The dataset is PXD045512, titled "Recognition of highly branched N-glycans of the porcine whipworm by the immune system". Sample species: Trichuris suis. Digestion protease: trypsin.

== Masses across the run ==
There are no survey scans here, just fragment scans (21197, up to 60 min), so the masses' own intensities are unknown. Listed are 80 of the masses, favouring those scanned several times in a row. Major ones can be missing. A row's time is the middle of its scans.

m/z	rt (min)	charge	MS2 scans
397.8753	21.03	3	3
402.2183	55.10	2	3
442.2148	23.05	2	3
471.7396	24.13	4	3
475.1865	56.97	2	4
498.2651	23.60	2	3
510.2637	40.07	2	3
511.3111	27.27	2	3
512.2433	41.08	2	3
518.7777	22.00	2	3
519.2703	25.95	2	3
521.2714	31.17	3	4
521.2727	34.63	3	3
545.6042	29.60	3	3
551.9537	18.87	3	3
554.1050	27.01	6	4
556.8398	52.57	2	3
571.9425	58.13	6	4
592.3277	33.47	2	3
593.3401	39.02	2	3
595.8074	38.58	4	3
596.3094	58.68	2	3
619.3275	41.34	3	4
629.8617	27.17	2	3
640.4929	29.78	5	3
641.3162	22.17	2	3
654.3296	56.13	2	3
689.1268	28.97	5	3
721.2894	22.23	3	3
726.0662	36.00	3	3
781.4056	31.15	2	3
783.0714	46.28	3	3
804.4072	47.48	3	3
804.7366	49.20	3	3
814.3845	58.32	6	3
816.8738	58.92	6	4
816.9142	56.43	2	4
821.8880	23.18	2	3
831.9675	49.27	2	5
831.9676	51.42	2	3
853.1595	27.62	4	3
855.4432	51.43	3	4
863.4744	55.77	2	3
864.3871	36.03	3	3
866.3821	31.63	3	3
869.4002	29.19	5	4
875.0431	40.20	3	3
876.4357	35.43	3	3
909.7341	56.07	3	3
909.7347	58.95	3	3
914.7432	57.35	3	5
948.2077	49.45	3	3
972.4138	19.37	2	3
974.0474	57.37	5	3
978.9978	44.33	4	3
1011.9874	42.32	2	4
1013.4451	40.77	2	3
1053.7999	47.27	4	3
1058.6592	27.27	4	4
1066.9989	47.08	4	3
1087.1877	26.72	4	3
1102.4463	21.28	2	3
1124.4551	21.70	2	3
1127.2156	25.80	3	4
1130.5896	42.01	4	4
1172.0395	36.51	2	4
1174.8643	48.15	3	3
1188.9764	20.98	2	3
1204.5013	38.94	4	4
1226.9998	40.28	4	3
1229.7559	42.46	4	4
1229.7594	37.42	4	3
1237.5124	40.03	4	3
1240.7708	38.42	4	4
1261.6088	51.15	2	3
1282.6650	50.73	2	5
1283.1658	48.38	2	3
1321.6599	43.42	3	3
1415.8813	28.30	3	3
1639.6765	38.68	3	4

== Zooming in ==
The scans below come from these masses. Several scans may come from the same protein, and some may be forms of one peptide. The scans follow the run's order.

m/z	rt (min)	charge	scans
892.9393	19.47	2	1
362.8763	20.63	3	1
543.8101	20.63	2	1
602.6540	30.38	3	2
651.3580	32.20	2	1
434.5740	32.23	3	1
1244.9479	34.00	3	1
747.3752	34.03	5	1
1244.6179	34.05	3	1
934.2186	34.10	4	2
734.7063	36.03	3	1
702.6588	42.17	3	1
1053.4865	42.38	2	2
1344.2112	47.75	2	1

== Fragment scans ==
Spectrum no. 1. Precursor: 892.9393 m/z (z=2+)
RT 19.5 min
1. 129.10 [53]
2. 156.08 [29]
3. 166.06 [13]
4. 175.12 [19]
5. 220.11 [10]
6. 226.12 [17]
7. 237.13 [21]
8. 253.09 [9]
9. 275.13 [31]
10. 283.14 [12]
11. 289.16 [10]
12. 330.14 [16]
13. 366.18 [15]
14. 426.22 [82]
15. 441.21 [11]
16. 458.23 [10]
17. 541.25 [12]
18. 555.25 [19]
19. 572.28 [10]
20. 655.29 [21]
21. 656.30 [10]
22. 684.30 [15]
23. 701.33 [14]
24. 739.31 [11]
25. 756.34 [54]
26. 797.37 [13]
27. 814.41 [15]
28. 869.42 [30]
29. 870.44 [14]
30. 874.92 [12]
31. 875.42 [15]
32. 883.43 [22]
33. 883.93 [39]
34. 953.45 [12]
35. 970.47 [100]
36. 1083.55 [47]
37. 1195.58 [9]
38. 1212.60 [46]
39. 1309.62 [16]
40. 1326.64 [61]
Possible identities: {"GTGNKNEITITNDHNR selected as M+1": "firm"}
Source protein: Uncharacterized protein (M514_09088, A0A085N5I2)
Annotated peaks: 175.12 -> y1; 253.09 -> internal-DH; 289.16 -> y2; 330.14 -> b4; 426.22 -> y3; 441.21 -> b5-NH3; 458.23 -> b5; 541.25 -> y4; 555.25 -> b6-NH3; 572.28 -> b6; 655.29 -> y5; 684.30 -> b7-NH3; 701.33 -> b7; 739.31 -> y6-NH3; 756.34 -> y6; 797.37 -> b8-NH3; 814.41 -> b8; 869.42 -> y7; 883.43 -> precursor-H2O 2+; 883.93 -> precursor-NH3 2+; 953.45 -> y8-NH3; 970.47 -> y8; 1083.55 -> y9; 1195.58 -> y10-NH3; 1212.60 -> y10; 1309.62 -> y11-NH3; 1326.64 -> y11

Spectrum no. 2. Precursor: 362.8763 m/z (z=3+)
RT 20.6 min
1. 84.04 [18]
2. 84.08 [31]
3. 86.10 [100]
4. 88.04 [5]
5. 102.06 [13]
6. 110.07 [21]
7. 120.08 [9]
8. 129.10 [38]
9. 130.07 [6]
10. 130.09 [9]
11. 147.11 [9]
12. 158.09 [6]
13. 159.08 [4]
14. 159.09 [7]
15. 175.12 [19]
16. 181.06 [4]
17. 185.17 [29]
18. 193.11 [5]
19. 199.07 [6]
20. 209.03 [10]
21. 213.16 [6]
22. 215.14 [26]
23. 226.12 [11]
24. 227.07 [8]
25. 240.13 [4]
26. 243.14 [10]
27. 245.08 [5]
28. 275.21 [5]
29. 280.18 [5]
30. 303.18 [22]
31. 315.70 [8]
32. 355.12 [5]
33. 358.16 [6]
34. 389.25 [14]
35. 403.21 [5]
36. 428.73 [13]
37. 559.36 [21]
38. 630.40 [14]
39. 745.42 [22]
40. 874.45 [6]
Possible identities: {"VLEDAGLNKK": "firm"}
Source protein: Uncharacterized protein (M514_09088, A0A085N5I2)
Annotated peaks: 84.04 -> Imm-E-H2O; 84.08 -> Imm-K-NH3; 86.10 -> Imm-L/I; 88.04 -> Imm-D; 102.06 -> Imm-E; 129.10 -> y1-H2O; 130.09 -> y1-NH3; 147.11 -> y1; 185.17 -> a2; 213.16 -> b2; 215.14 -> internal-LE-CO; 227.07 -> internal-ED-H2O; 243.14 -> internal-LE; 245.08 -> internal-ED; 275.21 -> y2; 280.18 -> y5 2+; 315.70 -> y6 2+; 358.16 -> internal-LED; 389.25 -> y3; 428.73 -> y8-H2O 2+; 559.36 -> y5; 630.40 -> y6; 745.42 -> y7; 874.45 -> y8

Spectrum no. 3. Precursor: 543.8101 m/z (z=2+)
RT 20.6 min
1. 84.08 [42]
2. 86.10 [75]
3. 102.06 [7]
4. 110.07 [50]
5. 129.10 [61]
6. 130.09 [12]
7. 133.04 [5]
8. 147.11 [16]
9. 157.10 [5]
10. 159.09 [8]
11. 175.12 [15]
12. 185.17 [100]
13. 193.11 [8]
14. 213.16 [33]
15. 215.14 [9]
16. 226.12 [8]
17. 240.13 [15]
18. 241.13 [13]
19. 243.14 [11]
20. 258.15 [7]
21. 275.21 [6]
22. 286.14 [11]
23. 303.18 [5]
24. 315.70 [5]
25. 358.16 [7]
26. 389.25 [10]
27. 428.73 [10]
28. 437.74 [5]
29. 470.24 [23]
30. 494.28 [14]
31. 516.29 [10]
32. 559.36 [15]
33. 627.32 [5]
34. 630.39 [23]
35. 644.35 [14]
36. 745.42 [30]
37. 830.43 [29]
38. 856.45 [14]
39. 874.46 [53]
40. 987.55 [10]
Same neutral mass as scan 2, in a different charge state and at about the same time. The peaks in common include that scan's y1, y2, y3, y5, y6, y6 2+, y7 and y8.
Possible identities: {"VLEDAGLNKK": "firm"}
Source protein: Uncharacterized protein (M514_09088, A0A085N5I2)
Annotated peaks: 84.08 -> Imm-K-NH3; 86.10 -> Imm-L/I; 102.06 -> Imm-E; 129.10 -> y1-H2O; 130.09 -> y1-NH3; 147.11 -> y1; 185.17 -> a2; 213.16 -> b2; 243.14 -> internal-NK; 275.21 -> y2; 315.70 -> y6 2+; 358.16 -> internal-LED; 389.25 -> y3; 428.73 -> y8-H2O 2+; 437.74 -> y8 2+; 494.28 -> y9 2+; 559.36 -> y5; 630.39 -> y6; 745.42 -> y7; 856.45 -> y8-H2O; 874.46 -> y8; 987.55 -> y9

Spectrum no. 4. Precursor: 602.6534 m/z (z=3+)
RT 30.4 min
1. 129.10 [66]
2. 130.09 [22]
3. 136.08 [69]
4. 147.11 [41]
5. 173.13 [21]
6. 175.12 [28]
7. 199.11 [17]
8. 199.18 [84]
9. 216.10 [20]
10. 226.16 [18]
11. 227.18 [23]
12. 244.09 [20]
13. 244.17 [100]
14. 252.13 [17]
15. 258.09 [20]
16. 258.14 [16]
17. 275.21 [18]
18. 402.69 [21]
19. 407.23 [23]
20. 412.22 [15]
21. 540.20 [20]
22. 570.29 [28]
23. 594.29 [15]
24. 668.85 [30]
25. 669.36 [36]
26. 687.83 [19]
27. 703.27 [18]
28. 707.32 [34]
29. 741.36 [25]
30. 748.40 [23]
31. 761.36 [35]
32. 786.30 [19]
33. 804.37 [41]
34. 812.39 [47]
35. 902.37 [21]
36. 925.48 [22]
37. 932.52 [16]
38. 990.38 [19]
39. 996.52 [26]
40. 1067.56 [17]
Possible identities: {"IINEPTAAAIAFGM[Oxidation]DKK": "firm"}
Source protein: Uncharacterized protein (M514_09088, A0A085N5I2)
Annotated peaks: 129.10 -> y1-H2O; 130.09 -> y1-NH3; 147.11 -> y1; 199.18 -> a2; 227.18 -> b2; 275.21 -> y2; 412.22 -> internal-PTAAA; 594.29 -> y5; 668.85 -> y13 2+; 669.36 -> y13 2+ M+1; 741.36 -> y6; 748.40 -> y7-CH4SO; 812.39 -> y7; 925.48 -> y8; 932.52 -> y9-CH4SO; 996.52 -> y9; 1067.56 -> y10

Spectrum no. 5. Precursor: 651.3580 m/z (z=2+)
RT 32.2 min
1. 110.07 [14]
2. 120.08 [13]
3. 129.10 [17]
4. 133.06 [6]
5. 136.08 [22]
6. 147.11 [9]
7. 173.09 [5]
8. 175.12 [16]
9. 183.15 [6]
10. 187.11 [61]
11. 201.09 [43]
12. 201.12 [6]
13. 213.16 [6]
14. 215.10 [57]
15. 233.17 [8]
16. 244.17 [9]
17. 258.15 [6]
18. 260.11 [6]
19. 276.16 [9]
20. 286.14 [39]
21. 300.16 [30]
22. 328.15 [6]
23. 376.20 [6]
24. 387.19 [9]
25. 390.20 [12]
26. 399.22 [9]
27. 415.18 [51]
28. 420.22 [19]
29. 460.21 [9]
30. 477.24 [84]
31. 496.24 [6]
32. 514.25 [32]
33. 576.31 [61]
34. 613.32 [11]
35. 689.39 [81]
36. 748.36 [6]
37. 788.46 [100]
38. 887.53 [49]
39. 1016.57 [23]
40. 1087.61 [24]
Possible identities: {"DVAEVVLVGGSTR": "firm"}
Source protein: Uncharacterized protein (M514_09088, A0A085N5I2)
Annotated peaks: 173.09 -> internal-AE-CO; 175.12 -> y1; 187.11 -> a2; 201.09 -> internal-AE; 213.16 -> internal-VL; 215.10 -> b2; 258.15 -> a3; 286.14 -> b3; 300.16 -> internal-VAE; 387.19 -> a4; 399.22 -> internal-VAEV; 415.18 -> b4; 420.22 -> y4; 460.21 -> y5-NH3; 477.24 -> y5; 496.24 -> b5-H2O; 514.25 -> b5; 576.31 -> y6; 613.32 -> b6; 689.39 -> y7; 788.46 -> y8; 887.53 -> y9; 1016.57 -> y10; 1087.61 -> y11

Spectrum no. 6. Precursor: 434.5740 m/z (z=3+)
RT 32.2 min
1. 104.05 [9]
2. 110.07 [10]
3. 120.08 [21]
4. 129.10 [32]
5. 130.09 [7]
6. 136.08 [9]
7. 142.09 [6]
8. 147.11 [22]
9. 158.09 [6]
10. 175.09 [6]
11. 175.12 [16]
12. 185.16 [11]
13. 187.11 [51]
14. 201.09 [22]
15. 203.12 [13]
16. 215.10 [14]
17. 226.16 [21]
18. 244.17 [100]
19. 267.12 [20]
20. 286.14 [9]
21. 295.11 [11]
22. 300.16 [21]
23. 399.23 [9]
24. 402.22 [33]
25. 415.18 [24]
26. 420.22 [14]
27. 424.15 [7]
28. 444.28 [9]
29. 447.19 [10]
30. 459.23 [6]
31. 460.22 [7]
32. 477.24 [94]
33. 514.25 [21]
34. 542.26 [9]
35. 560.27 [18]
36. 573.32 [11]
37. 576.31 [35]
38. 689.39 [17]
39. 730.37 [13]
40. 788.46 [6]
The same neutral mass as scan 5, at another charge and at about the same time. Recurring here: that scan's b4, b5, y1, y4, y5, y6, y7 and y8.
Possible identities: {"DVAEVVLVGGSTR": "firm"}
Source protein: Uncharacterized protein (M514_09088, A0A085N5I2)
Annotated peaks: 158.09 -> y1-NH3; 175.12 -> y1; 187.11 -> a2; 201.09 -> internal-AE; 215.10 -> b2; 286.14 -> b3; 300.16 -> internal-VAE; 399.23 -> internal-VAEV; 415.18 -> b4; 420.22 -> y4; 459.23 -> y5-H2O; 460.22 -> y5-NH3; 477.24 -> y5; 514.25 -> b5; 576.31 -> y6; 689.39 -> y7; 788.46 -> y8

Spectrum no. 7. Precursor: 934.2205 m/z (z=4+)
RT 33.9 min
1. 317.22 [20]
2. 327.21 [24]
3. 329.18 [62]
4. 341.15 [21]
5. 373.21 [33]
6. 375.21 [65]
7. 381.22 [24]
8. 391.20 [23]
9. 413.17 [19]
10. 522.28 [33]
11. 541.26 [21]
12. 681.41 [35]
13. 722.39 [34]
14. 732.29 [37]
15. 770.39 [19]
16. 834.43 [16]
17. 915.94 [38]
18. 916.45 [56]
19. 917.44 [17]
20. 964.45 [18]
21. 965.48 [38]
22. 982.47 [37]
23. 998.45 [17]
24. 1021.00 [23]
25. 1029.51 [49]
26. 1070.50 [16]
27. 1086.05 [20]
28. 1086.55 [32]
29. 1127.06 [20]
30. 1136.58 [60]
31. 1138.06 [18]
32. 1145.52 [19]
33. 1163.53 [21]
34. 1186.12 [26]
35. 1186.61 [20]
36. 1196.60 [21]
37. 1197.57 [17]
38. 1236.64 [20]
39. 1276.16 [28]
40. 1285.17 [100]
Possible identities: {"SQIFSTAADNQPTVTIQVYEGERPMTADNHLLGK selected as M+2": "good"}
Source protein: Uncharacterized protein (M514_09088, A0A085N5I2)
Annotated peaks: 317.22 -> y3; 329.18 -> b3; 681.41 -> y6; 834.43 -> y15 2+; 915.94 -> y16 2+; 965.48 -> y17 2+; 1021.00 -> y18-NH3 2+; 1029.51 -> y18 2+; 1086.05 -> y19 2+; 1086.55 -> y19 2+ M+1; 1136.58 -> y20 2+; 1145.52 -> b11-H2O; 1163.53 -> b11; 1186.12 -> y21 2+; 1196.60 -> y11; 1236.64 -> y22 2+; 1276.16 -> y23-H2O 2+; 1285.17 -> y23 2+

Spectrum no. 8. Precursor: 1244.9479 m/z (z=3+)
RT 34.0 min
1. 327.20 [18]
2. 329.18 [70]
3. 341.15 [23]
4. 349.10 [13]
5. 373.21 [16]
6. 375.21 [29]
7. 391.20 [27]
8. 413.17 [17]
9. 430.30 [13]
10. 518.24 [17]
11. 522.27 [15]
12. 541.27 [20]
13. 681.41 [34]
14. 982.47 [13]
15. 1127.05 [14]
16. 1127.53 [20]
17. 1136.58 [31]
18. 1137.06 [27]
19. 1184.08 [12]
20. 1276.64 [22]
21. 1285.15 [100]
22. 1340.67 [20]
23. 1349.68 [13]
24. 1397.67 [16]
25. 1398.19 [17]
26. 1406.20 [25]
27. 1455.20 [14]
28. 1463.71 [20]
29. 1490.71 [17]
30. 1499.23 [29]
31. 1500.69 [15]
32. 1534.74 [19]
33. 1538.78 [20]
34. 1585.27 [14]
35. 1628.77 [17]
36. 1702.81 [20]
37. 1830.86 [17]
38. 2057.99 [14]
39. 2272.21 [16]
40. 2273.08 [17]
Possible identities: {"SQIFSTAADNQPTVTIQVYEGERPMTADNHLLGK selected as M+1": "good"}
Source protein: Uncharacterized protein (M514_09088, A0A085N5I2)
Annotated peaks: 329.18 -> b3; 430.30 -> y4; 541.27 -> y10-H2O 2+; 681.41 -> y6; 1136.58 -> y20 2+; 1276.64 -> y23-NH3 2+; 1285.15 -> y23 2+; 1340.67 -> y24-NH3 2+; 1397.67 -> y25-NH3 2+; 1406.20 -> y25 2+; 1455.20 -> y26-NH3 2+; 1463.71 -> y26 2+; 1490.71 -> y27-NH3 2+; 1499.23 -> y27 2+; 1534.74 -> y28 2+; 1538.78 -> y14; 1585.27 -> y29 2+; 1628.77 -> y30 2+; 1830.86 -> y16; 2057.99 -> y18

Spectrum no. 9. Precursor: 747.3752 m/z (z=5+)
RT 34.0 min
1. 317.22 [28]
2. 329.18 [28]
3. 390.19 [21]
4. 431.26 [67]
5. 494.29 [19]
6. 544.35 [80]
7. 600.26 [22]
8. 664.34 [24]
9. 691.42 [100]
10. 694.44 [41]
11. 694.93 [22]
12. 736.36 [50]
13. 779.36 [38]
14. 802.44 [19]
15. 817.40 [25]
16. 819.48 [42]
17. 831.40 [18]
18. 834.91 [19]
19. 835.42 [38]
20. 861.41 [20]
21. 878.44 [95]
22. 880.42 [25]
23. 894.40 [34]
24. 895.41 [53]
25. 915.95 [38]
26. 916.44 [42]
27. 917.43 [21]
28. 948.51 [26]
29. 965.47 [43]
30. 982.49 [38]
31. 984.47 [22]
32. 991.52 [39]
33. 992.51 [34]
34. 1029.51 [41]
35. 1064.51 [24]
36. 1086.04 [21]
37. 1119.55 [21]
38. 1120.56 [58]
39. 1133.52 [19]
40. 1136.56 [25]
Possible identities: {"SQIFSTAADNQPTVTIQVYEGERPMTADNHLLGK selected as M+1": "tentative"}
Source protein: Uncharacterized protein (M514_09088, A0A085N5I2), if the peptide is right
Annotated peaks: 317.22 -> y3; 329.18 -> b3; 664.34 -> b6; 915.95 -> y16 2+; 965.47 -> y17 2+; 1029.51 -> y18 2+; 1086.04 -> y19 2+; 1136.56 -> y20 2+

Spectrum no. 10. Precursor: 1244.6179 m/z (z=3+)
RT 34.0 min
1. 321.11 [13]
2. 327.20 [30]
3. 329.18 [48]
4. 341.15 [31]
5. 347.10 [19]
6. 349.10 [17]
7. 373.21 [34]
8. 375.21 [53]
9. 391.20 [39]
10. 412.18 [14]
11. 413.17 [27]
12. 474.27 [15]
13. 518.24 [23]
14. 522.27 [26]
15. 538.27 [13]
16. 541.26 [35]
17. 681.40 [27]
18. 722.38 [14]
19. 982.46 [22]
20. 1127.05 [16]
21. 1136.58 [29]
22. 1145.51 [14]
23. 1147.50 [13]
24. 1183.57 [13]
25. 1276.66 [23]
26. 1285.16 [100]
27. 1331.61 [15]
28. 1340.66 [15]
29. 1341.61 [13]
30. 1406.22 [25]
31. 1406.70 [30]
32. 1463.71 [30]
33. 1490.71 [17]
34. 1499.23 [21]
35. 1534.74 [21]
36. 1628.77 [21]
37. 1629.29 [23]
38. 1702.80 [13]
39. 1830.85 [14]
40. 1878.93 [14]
Possible identities: {"SQIFSTAADNQPTVTIQVYEGERPMTADNHLLGK": "good"}
Source protein: Uncharacterized protein (M514_09088, A0A085N5I2)
Annotated peaks: 329.18 -> b3; 681.40 -> y6; 1136.58 -> y20 2+; 1145.51 -> b11-H2O; 1276.66 -> y23-NH3 2+; 1285.16 -> y23 2+; 1340.66 -> y24-NH3 2+; 1406.22 -> y25 2+; 1463.71 -> y26 2+; 1490.71 -> y27-NH3 2+; 1499.23 -> y27 2+; 1534.74 -> y28 2+; 1628.77 -> y30 2+; 1830.85 -> y16

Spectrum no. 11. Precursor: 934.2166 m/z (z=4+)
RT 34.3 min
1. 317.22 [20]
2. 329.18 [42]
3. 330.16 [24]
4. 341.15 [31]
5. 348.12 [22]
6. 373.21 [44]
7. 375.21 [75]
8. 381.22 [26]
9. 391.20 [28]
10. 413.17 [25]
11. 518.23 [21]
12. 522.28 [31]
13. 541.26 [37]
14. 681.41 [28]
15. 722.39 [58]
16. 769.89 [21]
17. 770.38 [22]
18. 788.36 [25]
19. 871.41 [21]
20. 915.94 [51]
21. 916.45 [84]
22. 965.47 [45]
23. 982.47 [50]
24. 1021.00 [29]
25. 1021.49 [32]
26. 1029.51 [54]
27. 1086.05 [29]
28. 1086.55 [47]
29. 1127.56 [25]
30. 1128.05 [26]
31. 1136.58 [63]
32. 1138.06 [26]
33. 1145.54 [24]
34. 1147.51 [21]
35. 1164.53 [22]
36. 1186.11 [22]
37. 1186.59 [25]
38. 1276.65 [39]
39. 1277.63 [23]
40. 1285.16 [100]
Possible identities: {"SQIFSTAADNQPTVTIQVYEGERPMTADNHLLGK selected as M+2": "fair", "SQIFSTAADN[Deamidated]QPTVTIQVYEGERPMTADNHLLGK selected as M+1": "speculative"}
A deamidated peptide is hard to tell from a heavier isotope of the unmodified one.
Source protein: Uncharacterized protein (M514_09088, A0A085N5I2)
Annotated peaks (best match): 317.22 -> y3; 329.18 -> b3; 681.41 -> y6; 769.89 -> y14 2+; 915.94 -> y16 2+; 916.45 -> y16 2+ M+1; 965.47 -> y17 2+; 1021.00 -> y18-NH3 2+; 1029.51 -> y18 2+; 1086.05 -> y19 2+; 1086.55 -> y19 2+ M+1; 1127.56 -> y20-H2O 2+; 1128.05 -> y20-NH3 2+; 1136.58 -> y20 2+; 1145.54 -> b11-H2O; 1186.11 -> y21 2+; 1276.65 -> y23-NH3 2+; 1285.16 -> y23 2+

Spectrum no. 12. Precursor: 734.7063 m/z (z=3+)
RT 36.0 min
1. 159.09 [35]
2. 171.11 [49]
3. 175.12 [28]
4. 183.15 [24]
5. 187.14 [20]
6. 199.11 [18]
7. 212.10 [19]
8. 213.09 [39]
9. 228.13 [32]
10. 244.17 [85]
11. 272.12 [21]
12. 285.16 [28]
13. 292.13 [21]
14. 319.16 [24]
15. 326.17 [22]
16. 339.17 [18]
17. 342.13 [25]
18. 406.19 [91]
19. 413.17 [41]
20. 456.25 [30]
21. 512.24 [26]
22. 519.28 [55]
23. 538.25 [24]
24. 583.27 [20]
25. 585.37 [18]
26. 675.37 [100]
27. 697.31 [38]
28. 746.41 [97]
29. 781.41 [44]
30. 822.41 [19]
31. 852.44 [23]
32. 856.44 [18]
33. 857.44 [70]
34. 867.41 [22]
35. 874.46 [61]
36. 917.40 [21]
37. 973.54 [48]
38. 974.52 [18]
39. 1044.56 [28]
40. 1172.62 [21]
Possible identities: {"GINPDEAVAYGAAVQAGVISGDK": "firm"}
Source protein: Uncharacterized protein (M514_09088, A0A085N5I2)
Annotated peaks: 171.11 -> b2; 212.10 -> internal-NP; 213.09 -> internal-PD; 228.13 -> internal-IN; 285.16 -> b3; 292.13 -> internal-AYG; 319.16 -> y3; 342.13 -> internal-PDE; 406.19 -> y4; 413.17 -> internal-PDEA; 512.24 -> internal-PDEAV; 519.28 -> y5; 583.27 -> internal-PDEAVA; 675.37 -> y7; 697.31 -> b7; 746.41 -> y8; 856.44 -> y9-H2O; 857.44 -> y9-NH3; 867.41 -> b9; 874.46 -> y9; 973.54 -> y10; 1044.56 -> y11; 1172.62 -> y13

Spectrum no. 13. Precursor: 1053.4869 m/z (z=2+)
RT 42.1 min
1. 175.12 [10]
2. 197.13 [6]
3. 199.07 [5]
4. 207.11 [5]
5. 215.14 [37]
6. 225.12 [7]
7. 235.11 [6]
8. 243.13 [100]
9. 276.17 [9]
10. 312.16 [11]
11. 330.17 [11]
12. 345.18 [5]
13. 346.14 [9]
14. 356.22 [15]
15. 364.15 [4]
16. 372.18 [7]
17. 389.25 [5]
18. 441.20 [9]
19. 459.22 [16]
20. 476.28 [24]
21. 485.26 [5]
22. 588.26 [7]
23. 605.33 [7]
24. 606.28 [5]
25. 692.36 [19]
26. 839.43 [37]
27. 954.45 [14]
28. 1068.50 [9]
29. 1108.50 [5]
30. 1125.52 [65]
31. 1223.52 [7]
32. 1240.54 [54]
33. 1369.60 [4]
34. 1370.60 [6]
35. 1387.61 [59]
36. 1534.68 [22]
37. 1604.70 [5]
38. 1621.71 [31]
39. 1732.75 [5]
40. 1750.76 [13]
Possible identities: {"IEIESFFDGNDFSESLTR": "firm"}
Source protein: Uncharacterized protein (M514_09088, A0A085N5I2)
Annotated peaks: 175.12 -> y1; 207.11 -> internal-SF-CO; 215.14 -> a2; 225.12 -> b2-H2O; 235.11 -> internal-SF; 243.13 -> b2; 276.17 -> y2; 312.16 -> internal-IES-H2O; 330.17 -> internal-IES; 346.14 -> internal-ESF-H2O; 356.22 -> b3; 364.15 -> internal-ESF; 372.18 -> internal-EIE; 389.25 -> y3; 476.28 -> y4; 485.26 -> b4; 605.33 -> y5; 692.36 -> y6; 839.43 -> y7; 954.45 -> y8; 1068.50 -> y9; 1108.50 -> y10-NH3; 1125.52 -> y10; 1223.52 -> y11-NH3; 1240.54 -> y11; 1369.60 -> y12-H2O; 1370.60 -> y12-NH3; 1387.61 -> y12; 1534.68 -> y13; 1604.70 -> y14-NH3; 1621.71 -> y14; 1732.75 -> y15-H2O; 1750.76 -> y15

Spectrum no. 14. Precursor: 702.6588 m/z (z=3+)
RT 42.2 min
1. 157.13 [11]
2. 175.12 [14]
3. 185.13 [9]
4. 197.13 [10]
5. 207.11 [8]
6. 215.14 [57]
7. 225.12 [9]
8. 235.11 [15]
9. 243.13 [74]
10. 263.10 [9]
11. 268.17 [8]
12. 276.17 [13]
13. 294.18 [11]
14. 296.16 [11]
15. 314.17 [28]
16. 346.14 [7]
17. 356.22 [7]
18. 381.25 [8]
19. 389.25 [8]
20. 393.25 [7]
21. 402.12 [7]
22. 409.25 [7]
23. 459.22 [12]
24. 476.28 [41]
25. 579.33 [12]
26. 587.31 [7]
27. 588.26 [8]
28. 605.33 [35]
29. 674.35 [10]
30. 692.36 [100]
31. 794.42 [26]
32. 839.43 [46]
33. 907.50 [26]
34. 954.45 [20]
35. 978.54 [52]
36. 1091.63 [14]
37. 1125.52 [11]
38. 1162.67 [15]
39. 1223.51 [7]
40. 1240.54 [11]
Same neutral mass as scan 13, at another charge and at about the same time. Shared peaks include scan 13's y3, y4, y5, y6, y7, y8, y10 and y11.
Possible identities: {"IEIESFFDGNDFSESLTR": "firm"}
Source protein: Uncharacterized protein (M514_09088, A0A085N5I2)
Annotated peaks: 175.12 -> y1; 207.11 -> internal-SF-CO; 215.14 -> a2; 225.12 -> b2-H2O; 235.11 -> internal-SF; 243.13 -> b2; 263.10 -> internal-FD; 276.17 -> y2; 356.22 -> b3; 389.25 -> y3; 402.12 -> internal-DGND; 476.28 -> y4; 587.31 -> y5-H2O; 605.33 -> y5; 674.35 -> y6-H2O; 692.36 -> y6; 839.43 -> y7; 954.45 -> y8; 1125.52 -> y10; 1223.51 -> y11-NH3; 1240.54 -> y11

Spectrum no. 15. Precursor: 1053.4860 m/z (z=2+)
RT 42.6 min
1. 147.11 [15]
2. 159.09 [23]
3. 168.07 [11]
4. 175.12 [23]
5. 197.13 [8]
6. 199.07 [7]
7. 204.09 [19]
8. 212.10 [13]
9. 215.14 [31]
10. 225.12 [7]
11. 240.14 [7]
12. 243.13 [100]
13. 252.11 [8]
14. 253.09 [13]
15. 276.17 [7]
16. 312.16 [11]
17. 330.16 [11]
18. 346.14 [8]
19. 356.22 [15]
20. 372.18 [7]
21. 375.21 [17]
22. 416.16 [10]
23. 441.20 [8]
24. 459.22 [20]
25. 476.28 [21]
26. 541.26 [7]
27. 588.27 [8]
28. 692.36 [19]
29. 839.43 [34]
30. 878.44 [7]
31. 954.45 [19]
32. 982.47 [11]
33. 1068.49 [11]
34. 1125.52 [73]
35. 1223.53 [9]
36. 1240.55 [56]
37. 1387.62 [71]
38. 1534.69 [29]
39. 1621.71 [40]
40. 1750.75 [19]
Same precursor as scan 13. The peaks in common include that scan's y8, y9, y10, y11, y12, y13, y14 and y15.
Possible identities: {"IEIESFFDGNDFSESLTR": "firm"}
Source protein: Uncharacterized protein (M514_09088, A0A085N5I2)
Annotated peaks: 175.12 -> y1; 215.14 -> a2; 225.12 -> b2-H2O; 243.13 -> b2; 276.17 -> y2; 312.16 -> internal-IES-H2O; 330.16 -> internal-IES; 356.22 -> b3; 372.18 -> internal-EIE; 476.28 -> y4; 692.36 -> y6; 839.43 -> y7; 954.45 -> y8; 1068.49 -> y9; 1125.52 -> y10; 1223.53 -> y11-NH3; 1240.55 -> y11; 1387.62 -> y12; 1534.69 -> y13; 1621.71 -> y14; 1750.75 -> y15

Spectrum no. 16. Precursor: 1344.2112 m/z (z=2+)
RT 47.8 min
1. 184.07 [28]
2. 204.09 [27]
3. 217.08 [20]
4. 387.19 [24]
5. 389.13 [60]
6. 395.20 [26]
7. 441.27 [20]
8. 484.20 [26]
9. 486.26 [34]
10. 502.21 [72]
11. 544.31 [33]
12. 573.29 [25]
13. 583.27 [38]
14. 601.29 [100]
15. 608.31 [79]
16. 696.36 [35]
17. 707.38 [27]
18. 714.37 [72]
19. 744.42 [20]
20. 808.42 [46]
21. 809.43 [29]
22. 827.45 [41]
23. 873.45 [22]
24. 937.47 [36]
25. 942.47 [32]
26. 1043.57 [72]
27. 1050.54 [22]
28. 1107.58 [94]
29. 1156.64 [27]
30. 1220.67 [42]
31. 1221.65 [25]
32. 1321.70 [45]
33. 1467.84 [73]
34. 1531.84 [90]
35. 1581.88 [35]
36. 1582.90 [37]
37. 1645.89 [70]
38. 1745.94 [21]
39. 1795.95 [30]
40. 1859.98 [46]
Possible identities: {"DTGDLVLLDVNPLTLGIETVGGVM[Oxidation]TK selected as M+1": "firm"}
Source protein: Uncharacterized protein (M514_09088, A0A085N5I2)
Annotated peaks: 217.08 -> b2; 387.19 -> internal-TGDL; 389.13 -> b4; 395.20 -> y3; 441.27 -> internal-DLVL; 484.20 -> b5-H2O; 502.21 -> b5; 544.31 -> y6-CH4SO; 573.29 -> a6; 583.27 -> b6-H2O; 601.29 -> b6; 608.31 -> y6; 696.36 -> b7-H2O; 707.38 -> y7; 714.37 -> b7; 744.42 -> y8-CH4SO; 808.42 -> y8; 809.43 -> b8-H2O; 827.45 -> b8; 937.47 -> y9; 942.47 -> b9; 1043.57 -> y20 2+; 1050.54 -> y10; 1107.58 -> y11; 1220.67 -> y12; 1321.70 -> y13; 1467.84 -> y15-CH4SO; 1531.84 -> y15; 1581.88 -> y16-CH4SO; 1645.89 -> y16; 1859.98 -> y18

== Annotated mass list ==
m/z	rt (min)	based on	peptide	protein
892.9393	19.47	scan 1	GTGNKNEITITNDHNR selected as M+1	Uncharacterized protein (A0A085N5I2)
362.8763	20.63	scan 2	VLEDAGLNKK	Uncharacterized protein (A0A085N5I2)
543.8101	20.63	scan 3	VLEDAGLNKK	Uncharacterized protein (A0A085N5I2)
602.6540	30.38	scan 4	IINEPTAAAIAFGM[Oxidation]DKK	Uncharacterized protein (A0A085N5I2)
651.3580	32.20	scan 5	DVAEVVLVGGSTR	Uncharacterized protein (A0A085N5I2)
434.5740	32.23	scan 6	DVAEVVLVGGSTR	Uncharacterized protein (A0A085N5I2)
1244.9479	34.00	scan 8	SQIFSTAADNQPTVTIQVYEGERPMTADNHLLGK selected as M+1	Uncharacterized protein (A0A085N5I2)
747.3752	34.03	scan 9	SQIFSTAADNQPTVTIQVYEGERPMTADNHLLGK selected as M+1 (uncertain)	Uncharacterized protein (A0A085N5I2), if the peptide is right
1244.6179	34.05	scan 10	SQIFSTAADNQPTVTIQVYEGERPMTADNHLLGK	Uncharacterized protein (A0A085N5I2)
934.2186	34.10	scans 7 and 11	SQIFSTAADNQPTVTIQVYEGERPMTADNHLLGK selected as M+2	Uncharacterized protein (A0A085N5I2)
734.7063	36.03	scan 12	GINPDEAVAYGAAVQAGVISGDK	Uncharacterized protein (A0A085N5I2)
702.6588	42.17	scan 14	IEIESFFDGNDFSESLTR	Uncharacterized protein (A0A085N5I2)
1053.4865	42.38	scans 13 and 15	IEIESFFDGNDFSESLTR	Uncharacterized protein (A0A085N5I2)
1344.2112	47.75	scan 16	DTGDLVLLDVNPLTLGIETVGGVM[Oxidation]TK selected as M+1	Uncharacterized protein (A0A085N5I2)

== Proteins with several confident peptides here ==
- Scans 1, 2, 3, 4, 5, 6, 7, 8, 10, 11, 12, 13, 14, 15 and 16: 8 peptides of Uncharacterized protein (M514_09088, A0A085N5I2). These scans cover residues 681-697, 790-807, 828-850, 870-918, 931-964 and 1000-1015 of its 1139 residues. Scan 9 may belong here too.